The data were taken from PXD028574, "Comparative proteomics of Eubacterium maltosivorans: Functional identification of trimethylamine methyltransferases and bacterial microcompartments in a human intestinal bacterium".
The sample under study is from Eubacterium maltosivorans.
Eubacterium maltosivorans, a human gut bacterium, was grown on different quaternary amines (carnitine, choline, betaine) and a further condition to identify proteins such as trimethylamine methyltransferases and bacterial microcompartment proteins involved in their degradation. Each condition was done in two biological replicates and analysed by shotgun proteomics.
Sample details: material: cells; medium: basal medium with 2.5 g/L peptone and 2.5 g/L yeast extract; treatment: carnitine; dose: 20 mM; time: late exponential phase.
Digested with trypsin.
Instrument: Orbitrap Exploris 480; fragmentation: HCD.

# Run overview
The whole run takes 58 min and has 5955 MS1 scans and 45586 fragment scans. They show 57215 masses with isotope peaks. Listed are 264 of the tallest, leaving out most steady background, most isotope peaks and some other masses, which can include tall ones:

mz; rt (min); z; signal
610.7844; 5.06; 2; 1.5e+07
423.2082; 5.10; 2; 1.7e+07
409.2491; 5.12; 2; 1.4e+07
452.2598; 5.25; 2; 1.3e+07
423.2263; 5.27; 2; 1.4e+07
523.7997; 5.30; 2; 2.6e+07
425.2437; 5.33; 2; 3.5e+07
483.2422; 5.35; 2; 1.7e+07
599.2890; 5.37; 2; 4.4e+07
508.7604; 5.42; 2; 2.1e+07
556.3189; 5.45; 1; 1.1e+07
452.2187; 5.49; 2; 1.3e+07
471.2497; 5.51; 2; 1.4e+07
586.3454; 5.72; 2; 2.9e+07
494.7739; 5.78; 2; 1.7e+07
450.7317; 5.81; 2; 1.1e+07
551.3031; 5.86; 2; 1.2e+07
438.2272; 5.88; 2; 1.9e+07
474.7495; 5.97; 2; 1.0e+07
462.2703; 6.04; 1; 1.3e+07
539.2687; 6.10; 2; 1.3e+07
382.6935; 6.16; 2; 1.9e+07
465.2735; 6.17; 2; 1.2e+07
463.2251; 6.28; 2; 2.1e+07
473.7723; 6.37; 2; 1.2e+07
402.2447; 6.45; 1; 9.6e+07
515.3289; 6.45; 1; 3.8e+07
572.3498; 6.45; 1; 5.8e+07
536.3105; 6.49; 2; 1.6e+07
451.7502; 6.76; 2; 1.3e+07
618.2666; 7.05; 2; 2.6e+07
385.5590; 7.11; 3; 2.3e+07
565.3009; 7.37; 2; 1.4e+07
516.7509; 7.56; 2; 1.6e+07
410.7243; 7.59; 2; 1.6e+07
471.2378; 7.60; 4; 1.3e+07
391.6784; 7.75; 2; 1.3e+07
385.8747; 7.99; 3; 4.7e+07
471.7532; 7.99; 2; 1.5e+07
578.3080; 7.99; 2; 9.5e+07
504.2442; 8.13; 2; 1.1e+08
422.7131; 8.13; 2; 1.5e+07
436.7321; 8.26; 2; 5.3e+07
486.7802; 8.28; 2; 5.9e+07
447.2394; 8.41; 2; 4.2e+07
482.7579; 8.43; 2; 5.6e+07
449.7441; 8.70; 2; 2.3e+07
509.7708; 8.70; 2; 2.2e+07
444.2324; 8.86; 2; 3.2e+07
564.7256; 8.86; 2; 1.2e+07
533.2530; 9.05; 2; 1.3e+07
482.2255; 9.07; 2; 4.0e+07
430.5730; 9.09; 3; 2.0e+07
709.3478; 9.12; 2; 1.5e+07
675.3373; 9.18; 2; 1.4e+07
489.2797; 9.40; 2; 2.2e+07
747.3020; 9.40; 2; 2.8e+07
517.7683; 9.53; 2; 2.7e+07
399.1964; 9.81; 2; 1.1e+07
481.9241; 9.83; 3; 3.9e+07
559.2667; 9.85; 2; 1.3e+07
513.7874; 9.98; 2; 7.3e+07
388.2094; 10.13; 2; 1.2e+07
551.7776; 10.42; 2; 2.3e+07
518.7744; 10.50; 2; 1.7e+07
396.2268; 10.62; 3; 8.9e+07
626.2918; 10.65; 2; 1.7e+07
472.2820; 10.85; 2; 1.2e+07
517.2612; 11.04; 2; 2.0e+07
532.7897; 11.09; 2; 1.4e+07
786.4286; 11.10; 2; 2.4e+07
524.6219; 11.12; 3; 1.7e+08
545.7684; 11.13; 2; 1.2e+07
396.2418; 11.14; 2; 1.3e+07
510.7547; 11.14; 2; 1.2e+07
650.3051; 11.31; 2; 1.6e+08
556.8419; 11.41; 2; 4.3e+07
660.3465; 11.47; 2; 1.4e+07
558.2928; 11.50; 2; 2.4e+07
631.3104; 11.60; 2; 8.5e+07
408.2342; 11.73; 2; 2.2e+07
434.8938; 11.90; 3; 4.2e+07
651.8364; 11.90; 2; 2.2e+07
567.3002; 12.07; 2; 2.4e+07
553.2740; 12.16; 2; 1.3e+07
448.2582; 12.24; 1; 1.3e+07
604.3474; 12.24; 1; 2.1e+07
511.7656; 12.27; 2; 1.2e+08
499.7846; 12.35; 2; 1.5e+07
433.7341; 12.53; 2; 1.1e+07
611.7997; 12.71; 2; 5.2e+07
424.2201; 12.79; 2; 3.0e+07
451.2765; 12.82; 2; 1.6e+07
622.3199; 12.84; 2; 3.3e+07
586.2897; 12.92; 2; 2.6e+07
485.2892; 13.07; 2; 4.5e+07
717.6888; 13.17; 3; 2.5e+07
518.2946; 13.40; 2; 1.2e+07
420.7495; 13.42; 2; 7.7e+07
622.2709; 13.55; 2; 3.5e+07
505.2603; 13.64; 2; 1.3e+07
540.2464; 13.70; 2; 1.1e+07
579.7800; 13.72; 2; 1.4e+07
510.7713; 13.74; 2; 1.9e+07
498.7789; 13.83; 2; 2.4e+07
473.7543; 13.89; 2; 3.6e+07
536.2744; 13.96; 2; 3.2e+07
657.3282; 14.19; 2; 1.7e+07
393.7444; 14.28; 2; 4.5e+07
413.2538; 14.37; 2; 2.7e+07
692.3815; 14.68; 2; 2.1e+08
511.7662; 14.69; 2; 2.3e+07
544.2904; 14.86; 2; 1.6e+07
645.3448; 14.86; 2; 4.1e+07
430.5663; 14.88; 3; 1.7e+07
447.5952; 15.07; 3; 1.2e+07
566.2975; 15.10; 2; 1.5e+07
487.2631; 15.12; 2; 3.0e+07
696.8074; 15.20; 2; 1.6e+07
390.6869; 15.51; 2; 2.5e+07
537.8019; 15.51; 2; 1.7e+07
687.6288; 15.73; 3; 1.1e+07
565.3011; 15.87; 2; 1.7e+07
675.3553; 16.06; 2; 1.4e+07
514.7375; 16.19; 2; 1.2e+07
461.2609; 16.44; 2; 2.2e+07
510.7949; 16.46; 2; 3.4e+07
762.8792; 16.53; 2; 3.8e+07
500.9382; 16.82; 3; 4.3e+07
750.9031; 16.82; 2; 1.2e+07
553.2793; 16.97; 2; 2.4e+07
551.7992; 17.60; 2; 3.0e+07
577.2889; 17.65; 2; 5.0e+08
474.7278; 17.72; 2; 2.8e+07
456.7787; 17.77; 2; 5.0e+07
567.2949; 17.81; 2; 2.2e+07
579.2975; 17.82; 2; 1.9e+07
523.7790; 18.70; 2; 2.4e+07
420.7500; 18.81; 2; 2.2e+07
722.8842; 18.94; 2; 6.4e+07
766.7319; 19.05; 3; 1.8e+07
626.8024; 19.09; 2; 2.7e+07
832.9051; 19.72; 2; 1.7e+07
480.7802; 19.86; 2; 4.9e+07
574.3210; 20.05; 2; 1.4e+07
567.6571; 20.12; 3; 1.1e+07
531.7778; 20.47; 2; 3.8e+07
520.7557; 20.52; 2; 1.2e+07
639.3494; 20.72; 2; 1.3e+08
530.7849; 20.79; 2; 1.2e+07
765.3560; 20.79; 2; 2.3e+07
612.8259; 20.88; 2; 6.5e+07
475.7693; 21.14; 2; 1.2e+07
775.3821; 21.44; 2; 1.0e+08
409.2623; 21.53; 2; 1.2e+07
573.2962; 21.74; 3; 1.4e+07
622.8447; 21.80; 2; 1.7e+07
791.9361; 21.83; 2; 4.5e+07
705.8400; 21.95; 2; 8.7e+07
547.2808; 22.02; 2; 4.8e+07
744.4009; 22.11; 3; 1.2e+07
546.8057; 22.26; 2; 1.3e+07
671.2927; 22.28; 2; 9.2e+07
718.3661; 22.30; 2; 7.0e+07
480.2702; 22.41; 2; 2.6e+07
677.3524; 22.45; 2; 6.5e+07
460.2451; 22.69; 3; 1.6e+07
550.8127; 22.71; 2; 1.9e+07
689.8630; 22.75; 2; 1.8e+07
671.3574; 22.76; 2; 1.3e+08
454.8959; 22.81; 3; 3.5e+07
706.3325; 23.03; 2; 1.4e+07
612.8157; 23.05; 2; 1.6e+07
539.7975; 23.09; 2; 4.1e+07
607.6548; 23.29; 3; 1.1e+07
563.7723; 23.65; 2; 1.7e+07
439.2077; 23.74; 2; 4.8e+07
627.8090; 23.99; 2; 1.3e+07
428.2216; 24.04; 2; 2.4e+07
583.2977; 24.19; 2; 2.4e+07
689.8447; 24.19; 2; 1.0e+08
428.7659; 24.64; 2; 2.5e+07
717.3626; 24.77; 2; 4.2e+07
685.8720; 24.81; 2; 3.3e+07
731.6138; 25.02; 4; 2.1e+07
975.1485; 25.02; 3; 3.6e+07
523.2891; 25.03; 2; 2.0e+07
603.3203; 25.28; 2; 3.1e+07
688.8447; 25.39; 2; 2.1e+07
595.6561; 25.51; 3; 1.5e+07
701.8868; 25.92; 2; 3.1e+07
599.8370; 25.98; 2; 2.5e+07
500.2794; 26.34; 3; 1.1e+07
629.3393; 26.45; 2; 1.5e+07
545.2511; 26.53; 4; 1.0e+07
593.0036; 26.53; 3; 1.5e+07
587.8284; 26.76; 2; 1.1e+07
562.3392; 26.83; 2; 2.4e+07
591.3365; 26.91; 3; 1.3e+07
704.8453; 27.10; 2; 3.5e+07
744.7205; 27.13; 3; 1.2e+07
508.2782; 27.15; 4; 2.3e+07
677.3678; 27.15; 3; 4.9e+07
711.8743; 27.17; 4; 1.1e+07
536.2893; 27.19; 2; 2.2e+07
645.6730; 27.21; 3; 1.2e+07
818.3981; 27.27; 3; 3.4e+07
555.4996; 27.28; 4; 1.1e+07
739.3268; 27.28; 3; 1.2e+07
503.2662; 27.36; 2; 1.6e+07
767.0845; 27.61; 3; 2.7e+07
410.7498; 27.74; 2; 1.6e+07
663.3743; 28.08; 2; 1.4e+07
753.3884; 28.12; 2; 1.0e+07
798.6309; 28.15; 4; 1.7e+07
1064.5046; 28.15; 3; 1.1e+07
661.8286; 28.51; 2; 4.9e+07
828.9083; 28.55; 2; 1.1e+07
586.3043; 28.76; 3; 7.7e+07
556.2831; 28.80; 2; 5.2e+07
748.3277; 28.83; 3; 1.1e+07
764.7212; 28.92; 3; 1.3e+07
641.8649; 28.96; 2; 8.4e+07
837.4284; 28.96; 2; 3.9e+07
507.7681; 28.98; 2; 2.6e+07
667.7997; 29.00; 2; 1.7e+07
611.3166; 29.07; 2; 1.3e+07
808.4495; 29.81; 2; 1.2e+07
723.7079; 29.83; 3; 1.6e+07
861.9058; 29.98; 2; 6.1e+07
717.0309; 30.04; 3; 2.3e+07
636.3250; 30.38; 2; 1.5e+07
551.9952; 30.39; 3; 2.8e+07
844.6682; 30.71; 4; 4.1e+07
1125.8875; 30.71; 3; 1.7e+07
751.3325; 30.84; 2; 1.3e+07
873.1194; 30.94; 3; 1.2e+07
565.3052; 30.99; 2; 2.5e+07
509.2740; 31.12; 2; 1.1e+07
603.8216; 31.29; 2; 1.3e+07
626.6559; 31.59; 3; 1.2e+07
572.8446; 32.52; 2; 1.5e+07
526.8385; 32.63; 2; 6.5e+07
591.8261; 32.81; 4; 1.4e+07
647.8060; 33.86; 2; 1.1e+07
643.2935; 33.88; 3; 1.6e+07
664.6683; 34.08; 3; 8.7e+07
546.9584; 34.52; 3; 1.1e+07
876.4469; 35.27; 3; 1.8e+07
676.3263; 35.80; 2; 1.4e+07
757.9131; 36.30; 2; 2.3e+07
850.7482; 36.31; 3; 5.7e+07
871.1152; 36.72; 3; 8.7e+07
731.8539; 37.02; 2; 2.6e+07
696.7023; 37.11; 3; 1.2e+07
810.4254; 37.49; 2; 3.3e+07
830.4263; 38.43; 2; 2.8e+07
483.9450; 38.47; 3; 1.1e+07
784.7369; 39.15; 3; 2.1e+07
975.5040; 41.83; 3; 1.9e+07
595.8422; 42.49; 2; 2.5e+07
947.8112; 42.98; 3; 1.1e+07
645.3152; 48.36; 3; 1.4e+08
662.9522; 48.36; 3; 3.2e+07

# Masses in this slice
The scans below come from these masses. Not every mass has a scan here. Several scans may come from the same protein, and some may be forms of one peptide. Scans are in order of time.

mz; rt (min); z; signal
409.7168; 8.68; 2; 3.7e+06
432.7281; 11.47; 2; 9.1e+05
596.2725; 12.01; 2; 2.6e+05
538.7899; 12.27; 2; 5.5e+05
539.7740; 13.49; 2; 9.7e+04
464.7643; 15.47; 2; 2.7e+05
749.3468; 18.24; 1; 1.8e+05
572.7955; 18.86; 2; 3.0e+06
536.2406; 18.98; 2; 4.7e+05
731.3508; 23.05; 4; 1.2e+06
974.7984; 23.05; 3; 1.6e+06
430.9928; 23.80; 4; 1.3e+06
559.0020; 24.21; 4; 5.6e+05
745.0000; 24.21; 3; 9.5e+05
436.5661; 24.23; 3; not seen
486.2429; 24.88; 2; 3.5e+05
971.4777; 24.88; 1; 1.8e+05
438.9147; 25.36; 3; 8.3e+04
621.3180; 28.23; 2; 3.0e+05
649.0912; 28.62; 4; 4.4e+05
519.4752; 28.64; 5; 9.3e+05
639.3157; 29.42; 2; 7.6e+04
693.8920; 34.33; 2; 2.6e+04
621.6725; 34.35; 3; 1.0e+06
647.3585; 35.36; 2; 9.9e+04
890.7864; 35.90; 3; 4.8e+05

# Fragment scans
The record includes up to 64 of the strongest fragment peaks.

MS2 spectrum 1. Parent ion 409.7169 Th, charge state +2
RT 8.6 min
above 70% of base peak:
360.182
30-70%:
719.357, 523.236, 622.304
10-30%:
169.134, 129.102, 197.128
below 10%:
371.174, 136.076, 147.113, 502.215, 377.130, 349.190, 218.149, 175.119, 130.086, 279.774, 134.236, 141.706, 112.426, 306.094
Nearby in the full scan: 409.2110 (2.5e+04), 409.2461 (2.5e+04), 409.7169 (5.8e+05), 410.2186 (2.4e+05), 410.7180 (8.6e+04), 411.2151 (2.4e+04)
Fragment ions: 147.113 y1, 218.149 y2, 349.190 y3, 523.236 y4, 622.304 y5, 719.357 y6, 360.182 y6++, 197.128 b2, 129.102 y1-H2O, 130.086 y1-NH3, 169.134 a2, 306.094 C[Propionamide]M internal, 371.174 PVC[Propionamide] internal, 377.130 C[Propionamide]MA internal, 502.215 PVC[Propionamide]M internal
Proposed peptide: VPVC[Propionamide]MAK - 0.90
Source protein: Formate--tetrahydrofolate ligase (fhs, A0A4P9C900)

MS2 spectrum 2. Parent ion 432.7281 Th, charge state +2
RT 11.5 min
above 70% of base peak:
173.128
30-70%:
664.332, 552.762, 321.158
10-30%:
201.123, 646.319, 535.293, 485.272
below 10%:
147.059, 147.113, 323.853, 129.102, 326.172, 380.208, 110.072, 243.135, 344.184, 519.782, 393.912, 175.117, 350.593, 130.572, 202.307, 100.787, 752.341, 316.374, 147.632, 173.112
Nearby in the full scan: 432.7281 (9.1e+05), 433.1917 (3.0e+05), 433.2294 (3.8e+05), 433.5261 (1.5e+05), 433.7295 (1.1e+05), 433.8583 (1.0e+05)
Fragment ions: 147.113 y1, 321.158 y2, 535.293 y4, 664.332 y5, 201.123 b2, 129.102 y1-H2O, 646.319 y5-H2O, 380.208 y6-H2O++, 173.128 a2, 243.135 LE internal, 326.172 LET-H2O internal, 344.184 LET internal
Proposed peptide: SLETLC[Propionamide]K - 0.90
Source protein: Delta-aminolevulinic acid dehydratase (CPZ25_016795, A0A4P9CDF0)

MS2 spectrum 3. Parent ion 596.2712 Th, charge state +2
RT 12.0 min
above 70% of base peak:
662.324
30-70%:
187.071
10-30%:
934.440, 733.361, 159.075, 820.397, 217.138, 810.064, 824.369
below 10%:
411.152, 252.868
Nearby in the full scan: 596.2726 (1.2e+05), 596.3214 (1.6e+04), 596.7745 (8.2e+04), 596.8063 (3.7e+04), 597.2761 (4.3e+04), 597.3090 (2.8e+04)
Fragment ions: 662.324 y6, 733.361 y7, 820.397 y8, 934.440 y9, 187.071 b2, 159.075 a2
Proposed peptide: DAANSAPAFGDR - 0.90
Source protein: Delta-aminolevulinic acid dehydratase (CPZ25_016795, A0A4P9CDF0)

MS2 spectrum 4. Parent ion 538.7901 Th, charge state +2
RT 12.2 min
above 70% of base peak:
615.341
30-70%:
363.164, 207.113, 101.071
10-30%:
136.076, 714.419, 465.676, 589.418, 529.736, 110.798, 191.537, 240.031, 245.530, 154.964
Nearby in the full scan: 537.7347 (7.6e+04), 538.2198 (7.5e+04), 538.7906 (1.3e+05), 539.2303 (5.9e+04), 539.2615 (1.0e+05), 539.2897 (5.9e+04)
Fragment ions: 615.341 y7, 714.419 y8, 363.164 b3, 207.113 a2, 101.071 imm Q, 136.076 imm Y
Proposed peptide: AYQVPGGTVGK - 0.60 / something unlisted - 0.40
Source protein: Glutamate/gamma-aminobutyrate antiporter (gadC, A0A4P9CEC9), if the peptide is right

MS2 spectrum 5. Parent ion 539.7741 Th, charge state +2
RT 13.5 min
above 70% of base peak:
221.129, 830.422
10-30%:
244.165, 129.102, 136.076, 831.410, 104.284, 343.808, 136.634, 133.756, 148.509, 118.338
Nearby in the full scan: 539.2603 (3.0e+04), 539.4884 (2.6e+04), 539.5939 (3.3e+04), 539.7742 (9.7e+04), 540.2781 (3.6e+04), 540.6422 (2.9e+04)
Fragment ions: 244.165 y2, 830.422 y7, 129.102 y1-H2O, 221.129 a2
Proposed peptide: TFSEIEQPK - 0.80 / something unlisted - 0.20
Source protein: Uncharacterized protein (CPZ25_007170, A0A4P9C6Z4), if the peptide is right

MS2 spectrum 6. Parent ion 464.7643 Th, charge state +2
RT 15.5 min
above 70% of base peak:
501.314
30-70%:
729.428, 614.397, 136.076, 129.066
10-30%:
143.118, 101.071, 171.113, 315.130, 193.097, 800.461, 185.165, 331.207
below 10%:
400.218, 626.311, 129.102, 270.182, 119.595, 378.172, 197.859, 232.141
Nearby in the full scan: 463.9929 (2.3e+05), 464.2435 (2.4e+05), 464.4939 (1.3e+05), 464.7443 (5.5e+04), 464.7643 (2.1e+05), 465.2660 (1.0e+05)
Fragment ions: 232.141 y2, 331.207 y3, 501.314 y5, 614.397 y6, 729.428 y7, 800.461 y8, 129.066 b2, 315.130 b4, 101.071 a2, 143.118 IG-CO internal, 171.113 IG internal, 270.182 GIV internal
Proposed peptide: GAADIGIVGR - 0.99
Source protein: ATP phosphoribosyltransferase (hisG, A0A4P9C909)

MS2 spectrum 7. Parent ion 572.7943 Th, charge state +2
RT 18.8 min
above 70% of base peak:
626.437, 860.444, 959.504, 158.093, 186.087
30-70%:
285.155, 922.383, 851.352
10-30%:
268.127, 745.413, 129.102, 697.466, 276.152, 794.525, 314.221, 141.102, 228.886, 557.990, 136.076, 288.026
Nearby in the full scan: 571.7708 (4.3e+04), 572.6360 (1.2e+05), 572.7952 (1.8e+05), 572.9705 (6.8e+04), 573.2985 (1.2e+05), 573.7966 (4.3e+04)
Fragment ions: 276.152 y2, 745.413 y7, 860.444 y8, 959.504 y9, 186.087 b2, 285.155 b3, 129.102 y1-H2O, 268.127 b3-NH3, 158.093 a2
Proposed peptide: NAVDAGLLDEK - 0.90
Source protein: Delta-aminolevulinic acid dehydratase (CPZ25_016795, A0A4P9CDF0)

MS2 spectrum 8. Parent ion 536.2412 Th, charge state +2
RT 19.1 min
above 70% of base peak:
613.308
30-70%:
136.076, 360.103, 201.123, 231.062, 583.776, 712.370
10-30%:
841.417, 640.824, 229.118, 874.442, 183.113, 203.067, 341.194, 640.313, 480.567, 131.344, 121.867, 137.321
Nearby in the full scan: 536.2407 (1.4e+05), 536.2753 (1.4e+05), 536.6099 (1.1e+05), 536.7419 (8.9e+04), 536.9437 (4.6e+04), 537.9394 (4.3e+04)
Fragment ions: 613.308 y5, 712.370 y6, 841.417 y7, 231.062 b2, 360.103 b3, 203.067 a2, 201.123 EV-CO internal, 229.118 EV internal, 136.076 imm Y
Proposed peptide: DDEVYFGAR - 0.90
Source protein: Uncharacterized protein (CPZ25_013940, A0A4P9CC11)

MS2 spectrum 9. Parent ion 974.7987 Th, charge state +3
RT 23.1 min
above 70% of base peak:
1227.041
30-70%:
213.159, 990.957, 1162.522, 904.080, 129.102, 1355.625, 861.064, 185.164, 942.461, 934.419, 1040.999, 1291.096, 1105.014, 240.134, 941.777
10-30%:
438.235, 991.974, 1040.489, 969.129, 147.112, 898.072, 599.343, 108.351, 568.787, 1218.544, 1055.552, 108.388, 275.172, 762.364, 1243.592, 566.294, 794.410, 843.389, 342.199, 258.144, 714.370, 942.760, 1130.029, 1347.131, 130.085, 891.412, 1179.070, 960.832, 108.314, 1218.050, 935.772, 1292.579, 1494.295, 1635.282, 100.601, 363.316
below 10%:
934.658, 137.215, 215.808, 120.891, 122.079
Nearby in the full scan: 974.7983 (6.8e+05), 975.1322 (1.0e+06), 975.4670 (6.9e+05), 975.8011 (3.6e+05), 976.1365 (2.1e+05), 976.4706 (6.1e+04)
Fragment ions: 147.112 y1, 275.172 y3, 438.235 y4, 566.294 y5, 794.410 y7, 568.787 y10++, 934.419 y16++, 990.957 y17++, 1040.489 y18++, 1105.014 y19++, 1162.522 y20++, 1227.041 y21++, 1291.096 y22++, 861.064 y22+++, 1355.625 y23++, 904.080 y23+++, 941.777 y24+++, 213.159 b2, 342.199 b3, 599.343 b5, 714.370 b6, 942.461 b8, 1055.552 b9, 1179.070 b20++, 129.102 y1-H2O, 130.085 y1-NH3, 258.144 y3-NH3, 891.412 y8-H2O, 1218.050 y21-H2O++, 1218.544 y21-NH3++, 1347.131 y23-NH3++, 185.164 a2, 969.129 parent-NH3+++, 1040.999 y18++ isotope
Proposed peptide: VLEKEDEVLSEEEQERADEVQYGAK - 0.99
Source protein: Uncharacterized protein (CPZ25_013940, A0A4P9CC11)

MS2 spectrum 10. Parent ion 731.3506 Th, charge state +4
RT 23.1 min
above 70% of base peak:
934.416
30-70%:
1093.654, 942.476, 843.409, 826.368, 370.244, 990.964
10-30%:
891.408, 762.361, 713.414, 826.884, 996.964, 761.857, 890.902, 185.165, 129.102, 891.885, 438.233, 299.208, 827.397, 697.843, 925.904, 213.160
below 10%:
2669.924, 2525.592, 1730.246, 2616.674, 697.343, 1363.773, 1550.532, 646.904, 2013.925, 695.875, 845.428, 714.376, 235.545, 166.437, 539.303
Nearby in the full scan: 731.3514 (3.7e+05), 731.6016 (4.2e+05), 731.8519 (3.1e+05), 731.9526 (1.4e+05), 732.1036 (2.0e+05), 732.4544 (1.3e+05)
The same neutral mass as scan 9, in a different charge state and at about the same time. The peaks in common include scan 9's b2, b6, b8, y4, y16++ and y17++.
Fragment ions: 438.233 y4, 697.343 y12++, 761.857 y13++, 826.368 y14++, 890.902 y15++, 934.416 y16++, 990.964 y17++, 213.160 b2, 714.376 b6, 843.409 b7, 942.476 b8, 129.102 y1-H2O, 891.408 y8-H2O, 925.904 y16-NH3++, 185.165 a2, 697.843 y12++ isotope, 762.361 y13++ isotope
Proposed peptide: VLEKEDEVLSEEEQERADEVQYGAK - 0.90
Source protein: Uncharacterized protein (CPZ25_013940, A0A4P9CC11)

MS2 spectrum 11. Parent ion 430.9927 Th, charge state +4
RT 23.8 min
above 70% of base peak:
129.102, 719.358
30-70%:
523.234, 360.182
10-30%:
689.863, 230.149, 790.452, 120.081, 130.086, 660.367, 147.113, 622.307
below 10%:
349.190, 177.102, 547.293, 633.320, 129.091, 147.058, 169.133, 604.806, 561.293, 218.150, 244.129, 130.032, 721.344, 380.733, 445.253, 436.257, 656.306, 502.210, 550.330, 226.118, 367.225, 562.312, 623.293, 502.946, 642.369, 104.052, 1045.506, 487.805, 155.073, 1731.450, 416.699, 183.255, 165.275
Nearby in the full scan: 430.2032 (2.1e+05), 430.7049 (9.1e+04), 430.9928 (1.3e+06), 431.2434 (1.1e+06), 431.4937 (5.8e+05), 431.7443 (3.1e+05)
Against scan 1, this peptide measures about 902.52 Da heavier. Recurring here: scan 1's y1, y2, y3, y4, y5, y6 and y6++.
Fragment ions: 147.113 y1, 218.150 y2, 349.190 y3, 523.234 y4, 622.307 y5, 719.358 y6, 360.182 y6++, 604.806 y10++, 633.320 y11++, 689.863 y12++, 502.946 y13+++, 550.330 b10++, 367.225 b10+++, 129.102 y1-H2O, 130.086 y1-NH3, 230.149 TK internal, 244.129 DK internal, 104.052 imm M, 120.081 imm F
Proposed peptide: LTKLGFDKVPVC[Propionamide]MAK - 0.90
Source protein: Formate--tetrahydrofolate ligase (fhs, A0A4P9C900)

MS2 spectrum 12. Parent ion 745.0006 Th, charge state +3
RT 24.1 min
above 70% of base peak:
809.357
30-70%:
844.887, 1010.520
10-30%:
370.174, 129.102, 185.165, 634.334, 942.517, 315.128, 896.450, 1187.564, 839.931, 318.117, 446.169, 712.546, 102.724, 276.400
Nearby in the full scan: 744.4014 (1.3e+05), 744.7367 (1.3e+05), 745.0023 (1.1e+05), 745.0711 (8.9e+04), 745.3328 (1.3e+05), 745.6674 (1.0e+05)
Fragment ions: 634.334 y5, 1187.564 y10, 809.357 y14++, 844.887 y15++, 315.128 b4, 446.169 b5, 129.102 y1-H2O
Proposed peptide: AGADMVAPSDMMDGHIEAMRK - 0.90
Source protein: Delta-aminolevulinic acid dehydratase (CPZ25_016795, A0A4P9CDF0)

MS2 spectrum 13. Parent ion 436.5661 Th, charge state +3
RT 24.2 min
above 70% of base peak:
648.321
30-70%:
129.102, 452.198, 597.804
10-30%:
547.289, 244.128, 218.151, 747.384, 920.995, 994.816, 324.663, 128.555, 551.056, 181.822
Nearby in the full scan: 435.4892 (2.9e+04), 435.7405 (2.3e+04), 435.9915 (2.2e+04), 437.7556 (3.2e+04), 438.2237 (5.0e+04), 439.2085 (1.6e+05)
Fragment ions: 218.151 y2, 452.198 y4, 648.321 y6, 324.663 y6++, 747.384 y7, 597.804 y11++, 129.102 y1-H2O, 244.128 DK internal
Proposed peptide: LGFDKVPVCMAK - 0.90
Source protein: Formate--tetrahydrofolate ligase (fhs, A0A4P9C900)

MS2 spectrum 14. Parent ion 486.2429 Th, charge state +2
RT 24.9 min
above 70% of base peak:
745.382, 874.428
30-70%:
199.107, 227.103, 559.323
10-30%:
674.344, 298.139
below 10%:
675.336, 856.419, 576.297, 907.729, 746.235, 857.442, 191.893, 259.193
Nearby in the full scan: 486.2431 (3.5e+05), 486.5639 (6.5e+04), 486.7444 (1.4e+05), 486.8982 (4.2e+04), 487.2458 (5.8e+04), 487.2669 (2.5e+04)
Fragment ions: 559.323 y5, 674.344 y6, 745.382 y7, 874.428 y8, 227.103 b2, 298.139 b3, 856.419 y8-H2O, 199.107 a2
Proposed peptide: PEADAEIAR - 0.99
Source protein: Formate--tetrahydrofolate ligase (fhs, A0A4P9C900)

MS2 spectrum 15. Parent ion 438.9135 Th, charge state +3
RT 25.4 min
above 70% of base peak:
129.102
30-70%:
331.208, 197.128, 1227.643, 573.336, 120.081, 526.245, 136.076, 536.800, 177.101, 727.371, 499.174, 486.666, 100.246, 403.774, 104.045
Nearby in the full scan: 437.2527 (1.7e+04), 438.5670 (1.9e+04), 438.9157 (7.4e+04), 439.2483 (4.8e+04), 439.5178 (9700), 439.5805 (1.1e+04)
Fragment ions: 331.208 y3, 573.336 y5, 536.800 y9++
Proposed peptide: ELEELKELGVR - 0.90
Source protein: Delta-aminolevulinic acid dehydratase (CPZ25_016795, A0A4P9CDF0)

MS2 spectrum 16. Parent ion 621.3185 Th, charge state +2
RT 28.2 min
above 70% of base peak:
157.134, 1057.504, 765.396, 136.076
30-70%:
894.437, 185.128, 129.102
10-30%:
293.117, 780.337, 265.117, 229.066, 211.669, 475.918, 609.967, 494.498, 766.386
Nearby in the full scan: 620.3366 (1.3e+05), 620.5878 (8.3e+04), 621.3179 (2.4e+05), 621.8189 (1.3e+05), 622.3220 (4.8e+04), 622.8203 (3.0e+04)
Fragment ions: 765.396 y6, 894.437 y7, 1057.504 y8, 185.128 b2, 129.102 y1-H2O, 157.134 a2, 136.076 imm Y
Proposed peptide: AIYESMLC[Propionamide]IK - 0.35 / something unlisted - 0.65
Source protein: Delta-aminolevulinic acid dehydratase (CPZ25_016795, A0A4P9CDF0), if the peptide is right

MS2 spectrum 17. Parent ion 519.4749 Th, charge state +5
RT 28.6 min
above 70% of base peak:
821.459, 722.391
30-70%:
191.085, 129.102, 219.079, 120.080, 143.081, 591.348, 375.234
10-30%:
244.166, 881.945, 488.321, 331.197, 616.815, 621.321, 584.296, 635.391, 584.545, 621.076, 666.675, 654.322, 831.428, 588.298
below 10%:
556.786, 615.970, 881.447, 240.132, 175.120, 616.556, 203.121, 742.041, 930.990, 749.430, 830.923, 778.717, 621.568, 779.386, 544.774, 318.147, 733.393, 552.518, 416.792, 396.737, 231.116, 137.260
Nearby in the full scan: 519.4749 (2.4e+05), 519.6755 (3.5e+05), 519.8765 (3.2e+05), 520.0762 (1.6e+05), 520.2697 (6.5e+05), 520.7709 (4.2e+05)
Fragment ions: 175.120 y1, 375.234 y3, 488.321 y4, 635.391 y5, 749.430 y6, 830.923 y14++, 881.447 y15++, 930.990 y16++, 666.675 y17+++, 733.393 b6, 616.815 b11-H2O++, 120.080 imm F, 831.428 y14++ isotope, 881.945 y15++ isotope
Proposed peptide: IKEPQHVTMADRPGHFNFISLR - 0.90
Source protein: Glutamate/gamma-aminobutyrate antiporter (gadC, A0A4P9CEC9)
Looks chimeric with: SMVMFLSPK [z=2] - 219.079 b2, 244.166 y2, 318.147 b3, 331.197 y3, 591.348 y5, 722.391 y6, 821.459 y7

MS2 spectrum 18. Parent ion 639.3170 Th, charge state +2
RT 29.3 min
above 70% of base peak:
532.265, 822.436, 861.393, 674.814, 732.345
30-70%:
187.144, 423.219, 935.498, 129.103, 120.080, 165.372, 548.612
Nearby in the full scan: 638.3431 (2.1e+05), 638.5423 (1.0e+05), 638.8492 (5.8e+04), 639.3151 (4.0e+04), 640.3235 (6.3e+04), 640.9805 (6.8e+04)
Fragment ions: 861.393 y8, 732.345 b7, 129.103 a2, 120.080 imm F
Proposed peptide: VGLFEADGGAWR - 0.60 / something unlisted - 0.40
Source protein: Uncharacterized protein (CPZ25_007170, A0A4P9C6Z4), if the peptide is right

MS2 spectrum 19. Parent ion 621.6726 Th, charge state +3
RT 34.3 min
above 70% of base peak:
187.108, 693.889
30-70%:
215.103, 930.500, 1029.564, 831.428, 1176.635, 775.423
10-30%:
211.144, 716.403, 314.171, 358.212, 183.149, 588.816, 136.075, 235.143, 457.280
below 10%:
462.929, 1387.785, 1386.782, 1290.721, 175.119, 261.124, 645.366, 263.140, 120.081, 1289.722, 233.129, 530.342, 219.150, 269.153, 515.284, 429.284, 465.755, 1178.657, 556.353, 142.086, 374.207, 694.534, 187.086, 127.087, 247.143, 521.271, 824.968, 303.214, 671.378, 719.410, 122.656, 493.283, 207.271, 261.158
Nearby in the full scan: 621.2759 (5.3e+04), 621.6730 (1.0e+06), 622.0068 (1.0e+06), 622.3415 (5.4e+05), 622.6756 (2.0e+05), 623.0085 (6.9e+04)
Fragment ions: 175.119 y1, 303.214 y2, 530.342 y4, 716.403 y6, 831.428 y7, 930.500 y8, 465.755 y8++, 1029.564 y9, 515.284 y9++, 1176.635 y10, 588.816 y10++, 1289.722 y11, 645.366 y11++, 1386.782 y12, 693.889 y12++, 775.423 y13++, 824.968 y14++, 215.103 b2, 314.171 b3, 187.108 a2, 183.149 PL-CO internal, 211.144 PL internal, 219.150 FV-CO internal, 233.129 YP-CO internal, 235.143 VY-CO internal, 247.143 FV internal, 261.124 YP internal, 261.158 LF internal, 263.140 VY internal, 358.212 PLF internal, 374.207 YPL internal, 457.280 PLFV internal, 671.378 PLFVVD internal, 120.081 imm F, 136.075 imm Y, 1290.721 y11 isotope, 1387.785 y12 isotope
Proposed peptide: DVVYPLFVVDGENIKR - 0.99
Source protein: Delta-aminolevulinic acid dehydratase (CPZ25_016795, A0A4P9CDF0)

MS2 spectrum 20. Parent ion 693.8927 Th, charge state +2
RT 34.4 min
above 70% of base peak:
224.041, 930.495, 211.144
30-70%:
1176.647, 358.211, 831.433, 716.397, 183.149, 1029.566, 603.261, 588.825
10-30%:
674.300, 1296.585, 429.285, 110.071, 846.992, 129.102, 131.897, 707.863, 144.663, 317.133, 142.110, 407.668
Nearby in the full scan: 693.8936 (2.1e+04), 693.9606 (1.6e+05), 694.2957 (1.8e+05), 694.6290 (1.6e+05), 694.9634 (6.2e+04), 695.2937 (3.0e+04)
Relative to scan 19, the neutral mass is about 476.23 Da lighter. The two peak together, so the shorter may have broken off the longer in the ion source. The peaks in common include scan 19's y6, y7, y8, y9, y10 and y10++.
Fragment ions: 716.397 y6, 831.433 y7, 930.495 y8, 1029.566 y9, 1176.647 y10, 588.825 y10++, 211.144 b2, 358.211 b3, 183.149 a2
Proposed peptide: PLFVVDGENIKR - 0.90
Source protein: Delta-aminolevulinic acid dehydratase (CPZ25_016795, A0A4P9CDF0)

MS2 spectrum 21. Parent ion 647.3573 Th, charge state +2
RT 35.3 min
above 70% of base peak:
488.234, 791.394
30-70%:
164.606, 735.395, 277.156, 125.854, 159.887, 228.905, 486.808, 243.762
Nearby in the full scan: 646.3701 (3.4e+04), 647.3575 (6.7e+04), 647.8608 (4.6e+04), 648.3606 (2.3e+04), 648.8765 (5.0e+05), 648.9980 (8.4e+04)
Fragment ions: 488.234 y4, 791.394 y7, 277.156 b2
Proposed peptide: YIILFGVPDEK - 0.90
Source protein: Delta-aminolevulinic acid dehydratase (CPZ25_016795, A0A4P9CDF0)

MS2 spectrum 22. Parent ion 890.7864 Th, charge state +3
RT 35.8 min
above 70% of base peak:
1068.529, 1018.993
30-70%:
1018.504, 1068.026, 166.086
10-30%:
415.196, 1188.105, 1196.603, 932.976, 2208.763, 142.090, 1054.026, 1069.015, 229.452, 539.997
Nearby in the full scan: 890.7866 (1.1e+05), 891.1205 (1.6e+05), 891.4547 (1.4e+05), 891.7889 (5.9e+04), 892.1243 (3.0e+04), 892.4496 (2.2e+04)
Fragment ions: 166.086 y1, 415.196 b4, 932.976 b17++, 1018.504 b19++, 1068.026 b20++, 1196.603 b23++, 1068.529 b20++ isotope
Proposed peptide: M[Oxidation]PGLPKEPAAERIDVDENGVISGLF - 0.90
Source protein: Formate--tetrahydrofolate ligase (fhs, A0A4P9C900)

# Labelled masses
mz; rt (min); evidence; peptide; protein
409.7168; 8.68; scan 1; VPVC[Propionamide]MAK; fhs
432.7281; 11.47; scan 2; SLETLC[Propionamide]K; Delta-aminolevulinic acid dehydratase (A0A4P9CDF0)
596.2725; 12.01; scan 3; DAANSAPAFGDR; Delta-aminolevulinic acid dehydratase (A0A4P9CDF0)
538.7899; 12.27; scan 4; AYQVPGGTVGK (uncertain); gadC, if the peptide is right
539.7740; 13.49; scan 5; TFSEIEQPK (uncertain); Uncharacterized protein (A0A4P9C6Z4), if the peptide is right
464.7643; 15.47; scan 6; GAADIGIVGR; hisG
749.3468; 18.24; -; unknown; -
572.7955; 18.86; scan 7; NAVDAGLLDEK; Delta-aminolevulinic acid dehydratase (A0A4P9CDF0)
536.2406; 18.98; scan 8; DDEVYFGAR; Uncharacterized protein (A0A4P9CC11)
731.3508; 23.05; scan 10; VLEKEDEVLSEEEQERADEVQYGAK; Uncharacterized protein (A0A4P9CC11)
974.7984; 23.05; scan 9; VLEKEDEVLSEEEQERADEVQYGAK; Uncharacterized protein (A0A4P9CC11)
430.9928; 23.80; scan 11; LTKLGFDKVPVC[Propionamide]MAK; fhs
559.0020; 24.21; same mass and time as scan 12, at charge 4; AGADMVAPSDMMDGHIEAMRK; Delta-aminolevulinic acid dehydratase (A0A4P9CDF0)
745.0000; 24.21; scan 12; AGADMVAPSDMMDGHIEAMRK; Delta-aminolevulinic acid dehydratase (A0A4P9CDF0)
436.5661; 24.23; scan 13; LGFDKVPVCMAK; fhs
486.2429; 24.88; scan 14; PEADAEIAR; fhs
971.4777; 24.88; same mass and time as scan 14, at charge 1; PEADAEIAR; fhs
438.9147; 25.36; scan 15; ELEELKELGVR; Delta-aminolevulinic acid dehydratase (A0A4P9CDF0)
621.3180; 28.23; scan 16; AIYESMLC[Propionamide]IK (only a guess); Delta-aminolevulinic acid dehydratase (A0A4P9CDF0), if the peptide is right
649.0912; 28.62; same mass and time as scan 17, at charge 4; IKEPQHVTMADRPGHFNFISLR; gadC
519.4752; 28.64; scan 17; IKEPQHVTMADRPGHFNFISLR; gadC
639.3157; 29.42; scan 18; VGLFEADGGAWR (uncertain); Uncharacterized protein (A0A4P9C6Z4), if the peptide is right
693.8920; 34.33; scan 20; PLFVVDGENIKR; Delta-aminolevulinic acid dehydratase (A0A4P9CDF0)
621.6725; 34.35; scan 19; DVVYPLFVVDGENIKR; Delta-aminolevulinic acid dehydratase (A0A4P9CDF0)
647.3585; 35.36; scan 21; YIILFGVPDEK; Delta-aminolevulinic acid dehydratase (A0A4P9CDF0)
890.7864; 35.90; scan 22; M[Oxidation]PGLPKEPAAERIDVDENGVISGLF; fhs

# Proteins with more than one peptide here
- Scans 1, 11, 13, 14 and 22: 5 peptides of Formate--tetrahydrofolate ligase (fhs, A0A4P9C900). These scans cover residues 468-491 and 535-559 of its 559 residues.
- Scans 2, 3, 7, 12, 15, 19, 20 and 21: 8 peptides of Delta-aminolevulinic acid dehydratase (CPZ25_016795, A0A4P9CDF0). These scans cover residues 25-40, 59-80, 139-145, 153-173, 202-213 and 278-288 of its 321 residues. Scan 16 may belong here too.
- Scans 8, 9 and 10: 2 peptides of Uncharacterized protein (CPZ25_013940, A0A4P9CC11). These scans cover residues 32-65 of its 68 residues.